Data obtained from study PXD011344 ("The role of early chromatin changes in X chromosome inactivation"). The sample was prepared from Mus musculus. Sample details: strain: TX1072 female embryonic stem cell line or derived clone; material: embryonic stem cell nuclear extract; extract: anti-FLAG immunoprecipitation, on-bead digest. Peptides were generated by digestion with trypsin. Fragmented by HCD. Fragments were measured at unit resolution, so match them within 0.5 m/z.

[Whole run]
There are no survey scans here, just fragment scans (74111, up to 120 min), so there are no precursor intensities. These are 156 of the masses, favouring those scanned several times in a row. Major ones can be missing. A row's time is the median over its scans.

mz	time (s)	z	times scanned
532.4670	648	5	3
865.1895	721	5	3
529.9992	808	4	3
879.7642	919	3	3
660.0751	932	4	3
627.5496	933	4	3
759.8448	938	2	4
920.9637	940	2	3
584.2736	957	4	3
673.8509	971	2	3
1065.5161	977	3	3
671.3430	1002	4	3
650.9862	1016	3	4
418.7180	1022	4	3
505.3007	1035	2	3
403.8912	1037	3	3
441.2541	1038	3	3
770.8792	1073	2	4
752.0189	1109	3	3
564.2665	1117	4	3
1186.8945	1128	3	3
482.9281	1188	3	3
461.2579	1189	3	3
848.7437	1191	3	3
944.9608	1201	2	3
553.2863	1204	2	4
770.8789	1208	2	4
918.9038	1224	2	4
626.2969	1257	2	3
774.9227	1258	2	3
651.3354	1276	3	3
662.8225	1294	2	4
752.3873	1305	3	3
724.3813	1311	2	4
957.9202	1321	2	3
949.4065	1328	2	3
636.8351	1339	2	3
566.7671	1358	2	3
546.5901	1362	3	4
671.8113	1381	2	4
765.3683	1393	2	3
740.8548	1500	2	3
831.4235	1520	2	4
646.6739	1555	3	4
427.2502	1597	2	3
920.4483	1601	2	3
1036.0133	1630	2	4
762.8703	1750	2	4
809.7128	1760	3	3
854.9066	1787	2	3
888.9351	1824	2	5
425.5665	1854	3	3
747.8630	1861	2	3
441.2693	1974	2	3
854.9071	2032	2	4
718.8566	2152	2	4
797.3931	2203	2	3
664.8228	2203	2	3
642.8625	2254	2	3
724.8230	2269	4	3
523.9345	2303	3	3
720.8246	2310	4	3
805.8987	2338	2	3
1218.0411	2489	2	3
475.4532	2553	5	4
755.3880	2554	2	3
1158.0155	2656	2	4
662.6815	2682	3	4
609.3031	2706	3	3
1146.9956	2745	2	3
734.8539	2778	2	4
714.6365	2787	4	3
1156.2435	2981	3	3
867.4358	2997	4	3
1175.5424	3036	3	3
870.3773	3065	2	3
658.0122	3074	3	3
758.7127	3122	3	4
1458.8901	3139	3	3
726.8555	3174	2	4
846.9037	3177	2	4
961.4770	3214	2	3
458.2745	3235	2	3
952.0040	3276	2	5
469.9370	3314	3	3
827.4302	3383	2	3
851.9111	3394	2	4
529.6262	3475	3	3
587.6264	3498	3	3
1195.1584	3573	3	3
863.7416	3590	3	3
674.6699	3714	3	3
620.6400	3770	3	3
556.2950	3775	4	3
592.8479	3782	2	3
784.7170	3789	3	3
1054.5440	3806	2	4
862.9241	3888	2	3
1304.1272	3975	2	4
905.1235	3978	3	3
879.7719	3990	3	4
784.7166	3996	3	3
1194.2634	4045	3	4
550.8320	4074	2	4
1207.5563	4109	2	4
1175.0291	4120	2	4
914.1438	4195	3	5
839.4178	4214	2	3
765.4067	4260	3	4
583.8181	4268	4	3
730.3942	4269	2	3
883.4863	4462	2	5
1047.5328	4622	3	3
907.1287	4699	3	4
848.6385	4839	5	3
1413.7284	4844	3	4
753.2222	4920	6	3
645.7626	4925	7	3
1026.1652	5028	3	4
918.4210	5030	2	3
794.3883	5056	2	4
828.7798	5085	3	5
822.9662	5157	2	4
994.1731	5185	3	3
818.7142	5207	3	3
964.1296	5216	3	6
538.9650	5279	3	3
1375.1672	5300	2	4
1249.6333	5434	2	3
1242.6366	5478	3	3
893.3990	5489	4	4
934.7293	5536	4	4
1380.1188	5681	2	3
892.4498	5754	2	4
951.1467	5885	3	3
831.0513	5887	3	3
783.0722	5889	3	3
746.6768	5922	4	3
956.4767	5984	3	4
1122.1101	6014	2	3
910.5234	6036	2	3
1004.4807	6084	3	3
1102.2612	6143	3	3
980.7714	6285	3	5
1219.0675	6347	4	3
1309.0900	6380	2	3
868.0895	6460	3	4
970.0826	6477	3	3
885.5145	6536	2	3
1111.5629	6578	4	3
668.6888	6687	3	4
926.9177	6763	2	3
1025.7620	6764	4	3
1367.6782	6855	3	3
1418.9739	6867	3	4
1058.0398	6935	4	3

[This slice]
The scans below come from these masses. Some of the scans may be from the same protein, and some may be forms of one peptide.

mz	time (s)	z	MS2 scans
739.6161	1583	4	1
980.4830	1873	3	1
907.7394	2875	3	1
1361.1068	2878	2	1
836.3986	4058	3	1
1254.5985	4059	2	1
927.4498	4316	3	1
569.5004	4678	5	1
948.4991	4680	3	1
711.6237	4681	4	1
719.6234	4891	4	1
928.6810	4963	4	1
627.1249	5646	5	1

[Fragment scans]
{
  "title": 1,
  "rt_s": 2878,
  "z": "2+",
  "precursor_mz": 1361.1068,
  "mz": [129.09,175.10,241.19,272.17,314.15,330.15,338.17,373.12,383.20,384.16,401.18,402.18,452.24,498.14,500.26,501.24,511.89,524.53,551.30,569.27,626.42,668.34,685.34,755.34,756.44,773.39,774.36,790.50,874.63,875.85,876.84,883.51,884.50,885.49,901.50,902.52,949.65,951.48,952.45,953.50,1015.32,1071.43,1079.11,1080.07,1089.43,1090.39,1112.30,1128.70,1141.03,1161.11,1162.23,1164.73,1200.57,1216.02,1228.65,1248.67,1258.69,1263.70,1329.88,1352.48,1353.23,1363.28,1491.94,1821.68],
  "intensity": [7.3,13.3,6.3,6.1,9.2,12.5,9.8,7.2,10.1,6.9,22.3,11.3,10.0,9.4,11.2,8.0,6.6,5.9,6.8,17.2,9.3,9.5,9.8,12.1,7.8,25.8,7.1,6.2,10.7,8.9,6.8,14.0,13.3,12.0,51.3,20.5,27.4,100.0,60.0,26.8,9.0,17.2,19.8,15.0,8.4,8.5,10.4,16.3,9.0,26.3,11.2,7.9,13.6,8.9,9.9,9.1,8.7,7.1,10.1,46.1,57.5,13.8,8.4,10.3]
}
Peak annotations: b9 at 901.50; parent-H2O++ at 1352.48; y21++ at 1161.11; b8 at 773.39; b4 at 401.18; b9 13C at 902.52; y9 at 1071.43; b6 at 569.27; b9-H2O at 883.51; y10 at 1200.57; y1 at 175.10; b8-H2O at 755.34; b4-H2O at 383.20; y2 at 338.17; y5 at 668.34; b5 at 498.14; b7 at 626.42; b3 at 314.15; b12 at 1248.67; a4 at 373.12; b8 13C at 774.36; b6-H2O at 551.30
Candidate: KANSPAGFQPSYGSEEGTNMGSWYR (firm, 99%)

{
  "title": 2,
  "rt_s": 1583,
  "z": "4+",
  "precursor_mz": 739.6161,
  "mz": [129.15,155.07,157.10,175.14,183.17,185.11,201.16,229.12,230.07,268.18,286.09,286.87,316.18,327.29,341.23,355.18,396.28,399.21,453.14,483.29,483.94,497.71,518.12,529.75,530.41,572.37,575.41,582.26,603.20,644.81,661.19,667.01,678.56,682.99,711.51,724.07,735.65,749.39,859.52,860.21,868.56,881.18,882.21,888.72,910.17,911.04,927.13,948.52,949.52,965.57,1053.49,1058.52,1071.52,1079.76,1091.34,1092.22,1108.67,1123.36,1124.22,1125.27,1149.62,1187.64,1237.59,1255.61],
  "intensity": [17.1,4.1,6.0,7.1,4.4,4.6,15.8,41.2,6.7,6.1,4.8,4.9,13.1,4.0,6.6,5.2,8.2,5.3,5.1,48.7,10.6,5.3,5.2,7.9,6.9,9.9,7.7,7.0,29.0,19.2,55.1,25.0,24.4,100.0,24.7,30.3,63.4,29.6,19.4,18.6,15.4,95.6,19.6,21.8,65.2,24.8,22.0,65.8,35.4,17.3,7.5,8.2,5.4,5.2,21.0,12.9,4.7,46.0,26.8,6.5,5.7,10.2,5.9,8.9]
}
Peak annotations: y22+++ at 881.18; y24+++ or b10-H2O at 948.52; y23+++ at 910.17; b13++ at 661.19; b20++ or y18++ at 1123.36; b2 at 229.12; y18+++ or b20+++ at 749.39; b12-H2O++ at 603.20; b7 or y5 at 711.51; a2 at 201.16; b3 at 316.18; b10++ at 483.94; y8 at 1058.52; y8++ at 529.75; y1 at 175.14; y4 at 582.26; y1-H2O at 157.10; b19++ at 1079.76; y3 at 453.14
Candidate: IDSPGLKPASQQVYRKEPYSEEM[Oxidation]MR (tentative, 50%) or IDSPGLKPASQQVYRKEPYSEEMM[Oxidation]R (tentative, 45%)

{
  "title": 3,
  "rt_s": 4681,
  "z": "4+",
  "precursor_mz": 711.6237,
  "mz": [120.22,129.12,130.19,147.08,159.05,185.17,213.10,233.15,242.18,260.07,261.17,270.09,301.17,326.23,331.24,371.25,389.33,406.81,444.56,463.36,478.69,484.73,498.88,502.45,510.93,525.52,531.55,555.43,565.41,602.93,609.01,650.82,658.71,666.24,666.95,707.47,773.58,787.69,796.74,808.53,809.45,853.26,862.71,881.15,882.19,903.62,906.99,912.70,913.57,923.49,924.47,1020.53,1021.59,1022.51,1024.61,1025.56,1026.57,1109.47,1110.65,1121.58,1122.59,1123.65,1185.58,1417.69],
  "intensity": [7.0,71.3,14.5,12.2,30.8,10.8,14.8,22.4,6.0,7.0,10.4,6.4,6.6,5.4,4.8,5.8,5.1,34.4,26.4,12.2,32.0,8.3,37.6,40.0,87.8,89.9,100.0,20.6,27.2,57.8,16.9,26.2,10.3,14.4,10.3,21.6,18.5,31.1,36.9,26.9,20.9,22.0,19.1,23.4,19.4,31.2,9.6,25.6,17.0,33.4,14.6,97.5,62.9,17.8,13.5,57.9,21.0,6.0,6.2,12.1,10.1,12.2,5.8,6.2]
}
Peak annotations: b14+++ at 531.55; y9 at 1020.53; y9++ at 510.93; y1-H2O at 129.12; y9 13C at 1021.59; b13+++ at 502.45; b14++ at 796.74; y8 at 923.49; b12+++ at 478.69; b16-H2O++ at 903.62; b14-H2O++ at 787.69; W immonium at 159.05; y5 at 565.41; y7 at 808.53; b16++ at 912.70; a2 at 233.15; b15-H2O++ at 853.26; parent-H2O++++ at 707.47; b16+++ at 609.01; y8 13C at 924.47; b11++ at 666.24; y1 at 147.08; y10 at 1121.58; b2 at 261.17; y10 13C at 1122.59; y2-H2O at 242.18; b3-H2O at 371.25; b3 at 389.33; y3 at 331.24
Candidate: FLKPVELRLPHCASMTPDGWSFALK (firm, 99%)

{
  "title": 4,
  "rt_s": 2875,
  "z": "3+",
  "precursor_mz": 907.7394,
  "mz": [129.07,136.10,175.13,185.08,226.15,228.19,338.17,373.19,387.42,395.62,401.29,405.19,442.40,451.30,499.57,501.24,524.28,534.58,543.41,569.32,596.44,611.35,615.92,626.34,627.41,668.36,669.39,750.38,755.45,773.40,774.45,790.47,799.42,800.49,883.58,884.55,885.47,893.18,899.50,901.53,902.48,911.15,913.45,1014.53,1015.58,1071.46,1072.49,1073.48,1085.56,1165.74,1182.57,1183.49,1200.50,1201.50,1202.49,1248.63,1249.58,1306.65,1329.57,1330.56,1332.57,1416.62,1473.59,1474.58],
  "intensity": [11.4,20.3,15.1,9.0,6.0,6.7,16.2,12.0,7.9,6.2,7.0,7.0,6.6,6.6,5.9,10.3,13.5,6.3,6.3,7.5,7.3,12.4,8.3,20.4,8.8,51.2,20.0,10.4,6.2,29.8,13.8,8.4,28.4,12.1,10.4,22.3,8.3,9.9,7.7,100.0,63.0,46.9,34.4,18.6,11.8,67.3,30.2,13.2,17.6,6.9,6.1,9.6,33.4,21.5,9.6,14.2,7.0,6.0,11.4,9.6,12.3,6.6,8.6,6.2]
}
The same neutral mass as scan 1, at another charge and at about the same time. Recurring here: scan 1's b8, b9, b12, y1, y2, y5, y9 and y10.
Peak annotations: b9 at 901.53; y9 at 1071.46; b9 13C at 902.48; y5 at 668.36; y16++ at 911.15; y7 at 913.45; y10 at 1200.50; y9 13C at 1072.49; b8 at 773.40; y6 at 799.42; b9-NH3 at 884.55; y10 13C at 1201.50; b7 at 626.34; Y immonium at 136.10; y5 13C at 669.39; y8 at 1014.53; b11 at 1085.56; y2 at 338.17; y1 at 175.13; b12 at 1248.63; b8 13C at 774.45; y3 at 524.28; y4 at 611.35; y6 13C at 800.49; y8 13C at 1015.58; y11 at 1329.57; y11 13C at 1330.56; y10-NH3 or b23-H2O++ at 1183.49; b7 13C at 627.41; y13 at 1473.59; b9-NH3 13C at 885.47; b12-H2O++ at 615.92; b8++ at 387.42; b6 at 569.32; b12 13C at 1249.58; b4 at 401.29; b9++ at 451.30; y12 at 1416.62; b11++ at 543.41; b8-H2O at 755.45; y13 13C at 1474.58; y10-H2O at 1182.57
Candidate: KANSPAGFQPSYGSEEGTNMGSWYR (firm, 99%)

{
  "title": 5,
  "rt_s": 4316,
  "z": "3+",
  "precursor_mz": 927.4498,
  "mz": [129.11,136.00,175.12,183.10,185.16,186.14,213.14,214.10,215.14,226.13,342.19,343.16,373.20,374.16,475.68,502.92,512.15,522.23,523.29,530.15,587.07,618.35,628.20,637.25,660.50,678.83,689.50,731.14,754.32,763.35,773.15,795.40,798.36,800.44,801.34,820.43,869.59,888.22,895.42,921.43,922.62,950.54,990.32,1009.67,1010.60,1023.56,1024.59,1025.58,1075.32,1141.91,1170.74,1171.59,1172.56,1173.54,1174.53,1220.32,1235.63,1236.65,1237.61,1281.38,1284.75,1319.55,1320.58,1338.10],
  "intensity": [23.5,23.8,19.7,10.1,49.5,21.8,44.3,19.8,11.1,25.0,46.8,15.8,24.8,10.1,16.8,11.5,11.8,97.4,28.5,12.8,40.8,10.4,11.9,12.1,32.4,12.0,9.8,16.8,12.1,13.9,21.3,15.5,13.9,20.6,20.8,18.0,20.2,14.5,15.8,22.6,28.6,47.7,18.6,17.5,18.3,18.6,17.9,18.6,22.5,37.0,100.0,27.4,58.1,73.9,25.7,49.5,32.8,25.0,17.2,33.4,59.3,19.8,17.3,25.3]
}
Peak annotations: y19++ at 1170.74; y4 at 522.23; y21++ at 1284.75; y9 at 1172.56; a2 at 185.16; y20++ at 1220.32; b3 at 342.19; b2 at 213.14; y9++ at 587.07; y18++ at 1141.91; b11 at 1235.63; y10++ at 660.50; y4 13C at 523.29; b11 13C at 1236.65; Y immonium at 136.00; parent-H2O+++ at 921.43; y8 at 1075.32; y6 at 800.44; y10 at 1319.55; y1 at 175.12; y10 13C at 1320.58; y5 at 637.25; b11++ at 618.35
Candidate: LVEVGPEREPEPQ[Deamidated]FPFQYDPSYR (fair, 65%) or LVEVGPEREPEPQFPFQ[Deamidated]YDPSYR (speculative, 20%) or LVEVGPEREPEPQFPFQYDPSYR with an M+1 precursor (speculative, 10%)

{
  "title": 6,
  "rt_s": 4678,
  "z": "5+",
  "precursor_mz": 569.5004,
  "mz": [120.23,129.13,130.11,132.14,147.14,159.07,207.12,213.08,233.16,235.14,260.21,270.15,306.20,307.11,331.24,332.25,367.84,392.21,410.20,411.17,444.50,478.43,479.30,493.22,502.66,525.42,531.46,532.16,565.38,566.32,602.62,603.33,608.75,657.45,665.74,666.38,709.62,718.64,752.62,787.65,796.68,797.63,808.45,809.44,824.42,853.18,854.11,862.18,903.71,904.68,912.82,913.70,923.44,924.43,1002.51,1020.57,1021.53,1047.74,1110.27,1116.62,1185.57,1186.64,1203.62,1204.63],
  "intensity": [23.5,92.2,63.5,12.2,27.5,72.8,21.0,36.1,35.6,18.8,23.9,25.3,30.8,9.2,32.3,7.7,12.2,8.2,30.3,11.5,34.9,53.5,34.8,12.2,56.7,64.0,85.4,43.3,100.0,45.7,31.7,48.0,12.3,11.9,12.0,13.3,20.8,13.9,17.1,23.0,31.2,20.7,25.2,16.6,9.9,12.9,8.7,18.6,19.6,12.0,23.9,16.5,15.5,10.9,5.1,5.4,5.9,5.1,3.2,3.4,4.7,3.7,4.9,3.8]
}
The same neutral mass as scan 3, in a different charge state and at about the same time. The peaks in common include scan 3's b16++, b16+++, y1, y3, y5, y7, y8 and y9.
Peak annotations: y5 at 565.38; y1-H2O at 129.13; b14+++ at 531.46; W immonium at 159.07; b13+++ at 502.66; y4 at 478.43; y5 13C at 566.32; a2 at 233.16; y3 at 331.24; b14++ at 796.68; y1 at 147.14; y7 at 808.45; y2 at 260.21; b16++ at 912.82; b14-H2O++ at 787.65; b16-H2O++ at 903.71; y7 13C at 809.44; y8 at 923.44; b11++ at 666.38; b15-H2O++ at 853.18; b16+++ at 608.75; y8 13C at 924.43; y9 at 1020.57; y9-H2O at 1002.51
Candidate: FLKPVELRLPHCASMTPDGWSFALK (firm, 99%)

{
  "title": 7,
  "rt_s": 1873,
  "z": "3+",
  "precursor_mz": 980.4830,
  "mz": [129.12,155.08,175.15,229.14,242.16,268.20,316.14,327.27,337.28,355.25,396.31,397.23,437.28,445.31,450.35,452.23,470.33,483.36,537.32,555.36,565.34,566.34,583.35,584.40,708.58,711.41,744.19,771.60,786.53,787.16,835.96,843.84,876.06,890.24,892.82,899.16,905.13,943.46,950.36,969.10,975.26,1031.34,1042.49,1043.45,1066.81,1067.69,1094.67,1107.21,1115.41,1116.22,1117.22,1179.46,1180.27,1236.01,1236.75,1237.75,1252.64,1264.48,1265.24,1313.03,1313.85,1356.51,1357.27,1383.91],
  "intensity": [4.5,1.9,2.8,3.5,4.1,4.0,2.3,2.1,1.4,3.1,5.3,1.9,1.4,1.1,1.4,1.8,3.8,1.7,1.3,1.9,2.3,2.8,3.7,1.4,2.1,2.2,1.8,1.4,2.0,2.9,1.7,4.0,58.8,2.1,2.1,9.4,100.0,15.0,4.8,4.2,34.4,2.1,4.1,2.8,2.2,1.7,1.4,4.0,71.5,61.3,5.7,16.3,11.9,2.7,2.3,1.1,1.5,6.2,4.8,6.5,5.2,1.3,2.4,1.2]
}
Peak annotations: y18++ at 1115.41; y19++ at 1179.46; y22++ at 1313.03; y21++ at 1264.48; y8 at 1042.49; b5 at 470.33; b6 at 583.35; b2 at 229.14; y8 13C at 1043.45; y4 at 566.34; y1 at 175.15; b6-H2O at 565.34; b3 at 316.14; b7 at 711.41; y16++ at 1031.34; b6 13C at 584.40
Candidate: IDSPGLKPASQQVYRKEPYSEEMMR (firm, 99%)

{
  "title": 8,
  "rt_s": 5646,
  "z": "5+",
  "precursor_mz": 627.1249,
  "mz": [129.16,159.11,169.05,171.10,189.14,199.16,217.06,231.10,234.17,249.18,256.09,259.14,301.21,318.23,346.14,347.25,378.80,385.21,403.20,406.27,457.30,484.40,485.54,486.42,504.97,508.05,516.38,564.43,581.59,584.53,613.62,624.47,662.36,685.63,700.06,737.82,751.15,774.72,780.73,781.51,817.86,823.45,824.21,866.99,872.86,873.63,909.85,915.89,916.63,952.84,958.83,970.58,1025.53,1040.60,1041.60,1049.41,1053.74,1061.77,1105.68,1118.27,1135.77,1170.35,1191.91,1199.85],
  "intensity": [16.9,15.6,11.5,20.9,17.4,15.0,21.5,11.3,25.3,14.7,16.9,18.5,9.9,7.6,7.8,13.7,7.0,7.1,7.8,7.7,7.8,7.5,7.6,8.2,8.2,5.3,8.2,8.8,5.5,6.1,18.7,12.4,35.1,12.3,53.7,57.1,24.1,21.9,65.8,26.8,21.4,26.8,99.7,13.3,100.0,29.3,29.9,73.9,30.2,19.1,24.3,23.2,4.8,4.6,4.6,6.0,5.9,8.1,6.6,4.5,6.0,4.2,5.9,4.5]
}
Peak annotations: y21+++ at 872.86; y22+++ at 915.89; y19+++ at 780.73; y18+++ at 737.82; y17+++ at 700.06; y16+++ at 662.36; y20+++ at 823.45; y2 at 234.17; y23+++ at 958.83; y8 at 970.58; y2-NH3 at 217.06; b2 at 171.10; y1-H2O at 129.16; y3 at 347.25; y15+++ at 624.47; b5 at 516.38; y18++ at 1105.68; y19++ at 1170.35
Candidate: IGSEEFEELLLLMDRNRDPFIHEISK with an M+1 precursor (firm, 98%)

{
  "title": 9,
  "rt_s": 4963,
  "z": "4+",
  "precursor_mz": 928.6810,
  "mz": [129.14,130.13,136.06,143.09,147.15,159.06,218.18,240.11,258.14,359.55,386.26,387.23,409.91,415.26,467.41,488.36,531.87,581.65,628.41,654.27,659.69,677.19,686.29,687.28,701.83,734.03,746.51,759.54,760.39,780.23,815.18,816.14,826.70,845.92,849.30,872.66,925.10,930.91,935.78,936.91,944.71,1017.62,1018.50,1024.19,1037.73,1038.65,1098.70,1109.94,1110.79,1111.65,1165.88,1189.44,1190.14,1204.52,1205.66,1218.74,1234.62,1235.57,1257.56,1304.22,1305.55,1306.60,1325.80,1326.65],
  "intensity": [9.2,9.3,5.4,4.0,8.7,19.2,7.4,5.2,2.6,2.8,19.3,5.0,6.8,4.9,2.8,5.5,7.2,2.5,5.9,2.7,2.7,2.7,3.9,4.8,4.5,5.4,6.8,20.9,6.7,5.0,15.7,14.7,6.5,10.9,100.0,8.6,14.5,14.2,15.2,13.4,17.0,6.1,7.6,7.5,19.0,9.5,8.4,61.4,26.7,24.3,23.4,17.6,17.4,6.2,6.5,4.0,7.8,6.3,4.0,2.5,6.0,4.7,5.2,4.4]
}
Peak annotations: b27+++ at 1109.94; b29+++ at 1165.88; b12++ at 759.54; y4 at 386.26; W immonium at 159.06; b17++ at 1037.73; b30+++ at 1189.44; b16++ at 944.71; b21+++ at 845.92; y1-NH3 at 130.13; a1 or y1-H2O at 129.14; y1 at 147.15; b14++ at 872.66; y11 at 1234.62; y2 at 218.18; y9++ at 531.87; y7++ at 409.91; y13++ at 746.51; y11 13C at 1235.57; y12 at 1305.55; b22++ at 1325.80; b3 at 415.26; y12 13C at 1306.60; b11++ at 701.83; y8++ at 467.41
Candidate: REEFRPEAEEEDIIGSWFWAGDEDRFEPAAK (firm, 99%)

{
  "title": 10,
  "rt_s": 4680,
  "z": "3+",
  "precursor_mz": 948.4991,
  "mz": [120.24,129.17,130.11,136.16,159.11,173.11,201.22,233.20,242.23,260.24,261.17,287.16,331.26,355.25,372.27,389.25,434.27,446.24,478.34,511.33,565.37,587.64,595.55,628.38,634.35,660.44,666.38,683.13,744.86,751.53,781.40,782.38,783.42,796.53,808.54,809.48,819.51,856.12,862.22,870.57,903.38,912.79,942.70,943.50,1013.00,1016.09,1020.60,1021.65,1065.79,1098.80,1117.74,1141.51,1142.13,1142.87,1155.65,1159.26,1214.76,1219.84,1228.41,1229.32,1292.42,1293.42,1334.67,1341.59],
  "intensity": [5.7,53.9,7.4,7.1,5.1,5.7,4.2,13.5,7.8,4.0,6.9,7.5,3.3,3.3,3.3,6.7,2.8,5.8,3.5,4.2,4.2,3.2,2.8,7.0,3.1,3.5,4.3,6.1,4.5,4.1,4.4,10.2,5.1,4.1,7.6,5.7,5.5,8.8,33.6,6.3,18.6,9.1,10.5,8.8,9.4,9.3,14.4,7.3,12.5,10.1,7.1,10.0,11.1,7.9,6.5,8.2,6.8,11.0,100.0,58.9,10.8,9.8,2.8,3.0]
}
The same neutral mass as scan 3, in a different charge state and at about the same time. Shared peaks include that scan's b2, b3, b14++, b16++, y3, y5, y7 and y9.
Peak annotations: y22++ at 1228.41; y1-H2O at 129.17; b15++ or b23+++ at 862.22; b16-H2O++ at 903.38; y9 at 1020.60; a2 at 233.20; y19++ at 1065.79; y23++ at 1292.42; parent-H2O+++ at 942.70; b16++ at 912.79; y2-H2O at 242.23; y7 at 808.54; y9 13C at 1021.65; b2 at 261.17; b3 at 389.25; W immonium at 159.11; y5 at 565.37; y6 at 751.53; b14++ at 796.53; y2 at 260.24; y4 at 478.34; y3 at 331.26; b3-NH3 at 372.27
Candidate: FLKPVELRLPHCASMTPDGWSFALK (firm, 99%)

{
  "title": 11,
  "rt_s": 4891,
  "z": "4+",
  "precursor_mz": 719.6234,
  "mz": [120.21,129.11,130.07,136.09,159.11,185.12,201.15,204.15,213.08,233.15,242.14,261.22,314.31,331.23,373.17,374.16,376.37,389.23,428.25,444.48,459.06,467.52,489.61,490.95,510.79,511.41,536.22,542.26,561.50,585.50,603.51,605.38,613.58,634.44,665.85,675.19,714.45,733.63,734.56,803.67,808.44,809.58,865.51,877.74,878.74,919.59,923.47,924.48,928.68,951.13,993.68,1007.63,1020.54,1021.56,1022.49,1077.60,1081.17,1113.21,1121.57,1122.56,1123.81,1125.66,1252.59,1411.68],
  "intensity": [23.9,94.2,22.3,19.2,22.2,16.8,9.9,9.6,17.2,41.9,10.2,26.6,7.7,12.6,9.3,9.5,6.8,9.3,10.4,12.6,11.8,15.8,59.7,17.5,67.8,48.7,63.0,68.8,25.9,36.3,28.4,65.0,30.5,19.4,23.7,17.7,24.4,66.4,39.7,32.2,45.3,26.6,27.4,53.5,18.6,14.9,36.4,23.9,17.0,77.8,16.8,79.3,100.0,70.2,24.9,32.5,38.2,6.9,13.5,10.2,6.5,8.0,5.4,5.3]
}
Relative to scan 10, this peptide measures about 31.99 Da heavier. The peaks in common include scan 10's b2, b3, y3, y7 and y9. Moved by the same mass, divided by the ion's charge: that scan's b16++ to 928.68.
Peak annotations: y9 at 1020.54; y1-H2O at 129.11; y9 13C at 1021.56; b14+++ at 542.26; y9++ at 510.79; b12++ at 733.63; b12+++ at 489.61; b15++ at 877.74; y7 at 808.44; a2 at 233.15; y8 at 923.47; b5 at 585.50; b14-H2O++ at 803.67; b2 at 261.22; y7 13C at 809.58; y10++ at 561.50; b6 at 714.45; y8 13C at 924.48; b11++ at 665.85; W immonium at 159.11; b16++ at 928.68; b16-H2O++ at 919.59; y10 at 1121.57; y3 at 331.23; y10 13C at 1122.56; y2-H2O at 242.14; b3 at 389.23; y3-NH3 at 314.31; y6++ at 376.37; y11 at 1252.59
Candidate: FLKPVELRLPHC[Dioxidation]ASMTPDGWSFALK (fair, 80%)

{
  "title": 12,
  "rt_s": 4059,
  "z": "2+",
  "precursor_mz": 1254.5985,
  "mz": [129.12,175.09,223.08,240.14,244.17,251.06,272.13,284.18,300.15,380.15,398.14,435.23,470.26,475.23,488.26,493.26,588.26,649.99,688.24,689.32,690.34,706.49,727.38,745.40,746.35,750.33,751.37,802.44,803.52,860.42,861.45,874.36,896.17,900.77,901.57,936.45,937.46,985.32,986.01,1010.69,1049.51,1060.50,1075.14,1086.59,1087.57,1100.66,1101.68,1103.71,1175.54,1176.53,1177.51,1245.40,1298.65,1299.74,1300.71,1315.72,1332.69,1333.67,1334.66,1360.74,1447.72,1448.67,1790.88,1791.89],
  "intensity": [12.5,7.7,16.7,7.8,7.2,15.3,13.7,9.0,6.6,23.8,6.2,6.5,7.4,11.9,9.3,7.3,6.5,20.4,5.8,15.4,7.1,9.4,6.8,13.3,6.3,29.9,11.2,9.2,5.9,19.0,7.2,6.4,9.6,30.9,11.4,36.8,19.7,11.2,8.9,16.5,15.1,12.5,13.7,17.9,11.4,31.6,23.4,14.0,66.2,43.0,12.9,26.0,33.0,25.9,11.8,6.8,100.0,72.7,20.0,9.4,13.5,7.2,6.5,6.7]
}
Peak annotations: y10 at 1332.69; y10 13C at 1333.67; b11 at 1175.54; b11 13C at 1176.53; y7 at 936.45; y6 at 750.33; parent-H2O++ at 1245.40; y7 13C at 937.46; b8 at 860.42; y16++ at 1010.69; y8 at 1049.51; y18++ at 1103.71; y17++ at 1075.14; y2 at 272.13; y11 at 1447.72; b7 at 745.40; b10 at 1060.50; y6 13C at 751.37; b5 at 488.26; b3-H2O at 284.18; y1 at 175.09; b5-H2O at 470.26; b8 13C at 861.45; y11 13C at 1448.67; b7-H2O at 727.38; y10-NH3 at 1315.72; y3 at 435.23; b7 13C at 746.35
Candidate: STLGEKEDTVDPWLWSNNYPR with an M+1 precursor (firm, 99%)

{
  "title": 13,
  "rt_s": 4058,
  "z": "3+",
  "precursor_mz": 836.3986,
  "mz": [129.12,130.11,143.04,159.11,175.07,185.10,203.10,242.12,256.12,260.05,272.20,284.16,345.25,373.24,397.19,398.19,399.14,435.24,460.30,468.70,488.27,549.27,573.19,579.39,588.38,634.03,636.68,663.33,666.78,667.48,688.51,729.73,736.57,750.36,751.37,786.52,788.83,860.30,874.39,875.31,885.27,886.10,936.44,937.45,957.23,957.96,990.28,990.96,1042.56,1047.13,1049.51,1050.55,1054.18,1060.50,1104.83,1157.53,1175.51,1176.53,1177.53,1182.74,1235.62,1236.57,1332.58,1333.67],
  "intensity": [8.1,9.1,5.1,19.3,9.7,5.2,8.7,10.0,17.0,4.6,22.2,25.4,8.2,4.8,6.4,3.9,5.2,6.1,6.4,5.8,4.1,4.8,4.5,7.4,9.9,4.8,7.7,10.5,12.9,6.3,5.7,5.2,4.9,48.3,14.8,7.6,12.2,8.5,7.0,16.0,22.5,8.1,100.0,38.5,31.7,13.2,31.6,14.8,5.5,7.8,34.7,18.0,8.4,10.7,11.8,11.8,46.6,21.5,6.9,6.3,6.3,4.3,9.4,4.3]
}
Peak annotations: y7 at 936.44; y6 at 750.36; b11 at 1175.51; y7 13C at 937.45; y8 at 1049.51; b3-H2O at 284.16; y2 at 272.20; b11 13C at 1176.53; W immonium at 159.11; y8 13C at 1050.55; y6 13C at 751.37; y10++ at 666.78; b11-H2O at 1157.53; b10 at 1060.50; y5 at 663.33; b11++ or a6 at 588.38; y1 at 175.07; y10 at 1332.58; b8 at 860.30; b12++ at 636.68; b14++ at 786.52; b11-H2O++ at 579.39; y9 at 1235.62; y3 at 435.24; y7++ at 468.70; b10-H2O at 1042.56; y4 at 549.27; b7++ at 373.24; y10 13C at 1333.67; y9 13C at 1236.57; b5 at 488.27
Candidate: STLGEKEDTVDPWLWSNNYPR (firm, 99%)

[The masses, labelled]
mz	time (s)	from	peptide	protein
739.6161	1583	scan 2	IDSPGLKPASQQVYRKEPYSEEM[Oxidation]MR (site uncertain)	Tjp1
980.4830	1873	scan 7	IDSPGLKPASQQVYRKEPYSEEMMR	Tjp1
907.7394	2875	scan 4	KANSPAGFQPSYGSEEGTNMGSWYR	Gprasp1
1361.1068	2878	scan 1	KANSPAGFQPSYGSEEGTNMGSWYR	Gprasp1
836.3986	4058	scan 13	STLGEKEDTVDPWLWSNNYPR	Gprasp1
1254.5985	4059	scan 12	STLGEKEDTVDPWLWSNNYPR with an M+1 precursor	Gprasp1
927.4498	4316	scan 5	LVEVGPEREPEPQ[Deamidated]FPFQYDPSYR (modification uncertain)	Gprasp1
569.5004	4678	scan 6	FLKPVELRLPHCASMTPDGWSFALK	Tjp1
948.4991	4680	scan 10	FLKPVELRLPHCASMTPDGWSFALK	Tjp1
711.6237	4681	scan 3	FLKPVELRLPHCASMTPDGWSFALK	Tjp1
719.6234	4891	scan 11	FLKPVELRLPHC[Dioxidation]ASMTPDGWSFALK (uncertain)	Tjp1, if the peptide is right
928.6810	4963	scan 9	REEFRPEAEEEDIIGSWFWAGDEDRFEPAAK	Gprasp1
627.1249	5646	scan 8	IGSEEFEELLLLMDRNRDPFIHEISK with an M+1 precursor	Gprasp1

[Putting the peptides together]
- Scans 1, 4, 5, 8, 9, 12 and 13: 5 peptides of G-protein coupled receptor-associated sorting protein 1 (Gprasp1, Q5U4C1). These scans cover residues 150-174, 690-710, 763-793, 1048-1070 and 1101-1126 of its 1347 residues.
- Scans 2, 3, 6, 7 and 10: 2 peptides of Zona occludens protein 1 (Tjp1, B9EHJ3). These scans cover residues 910-934 and 1624-1648 of its 1685 residues. Scan 11 may belong here too.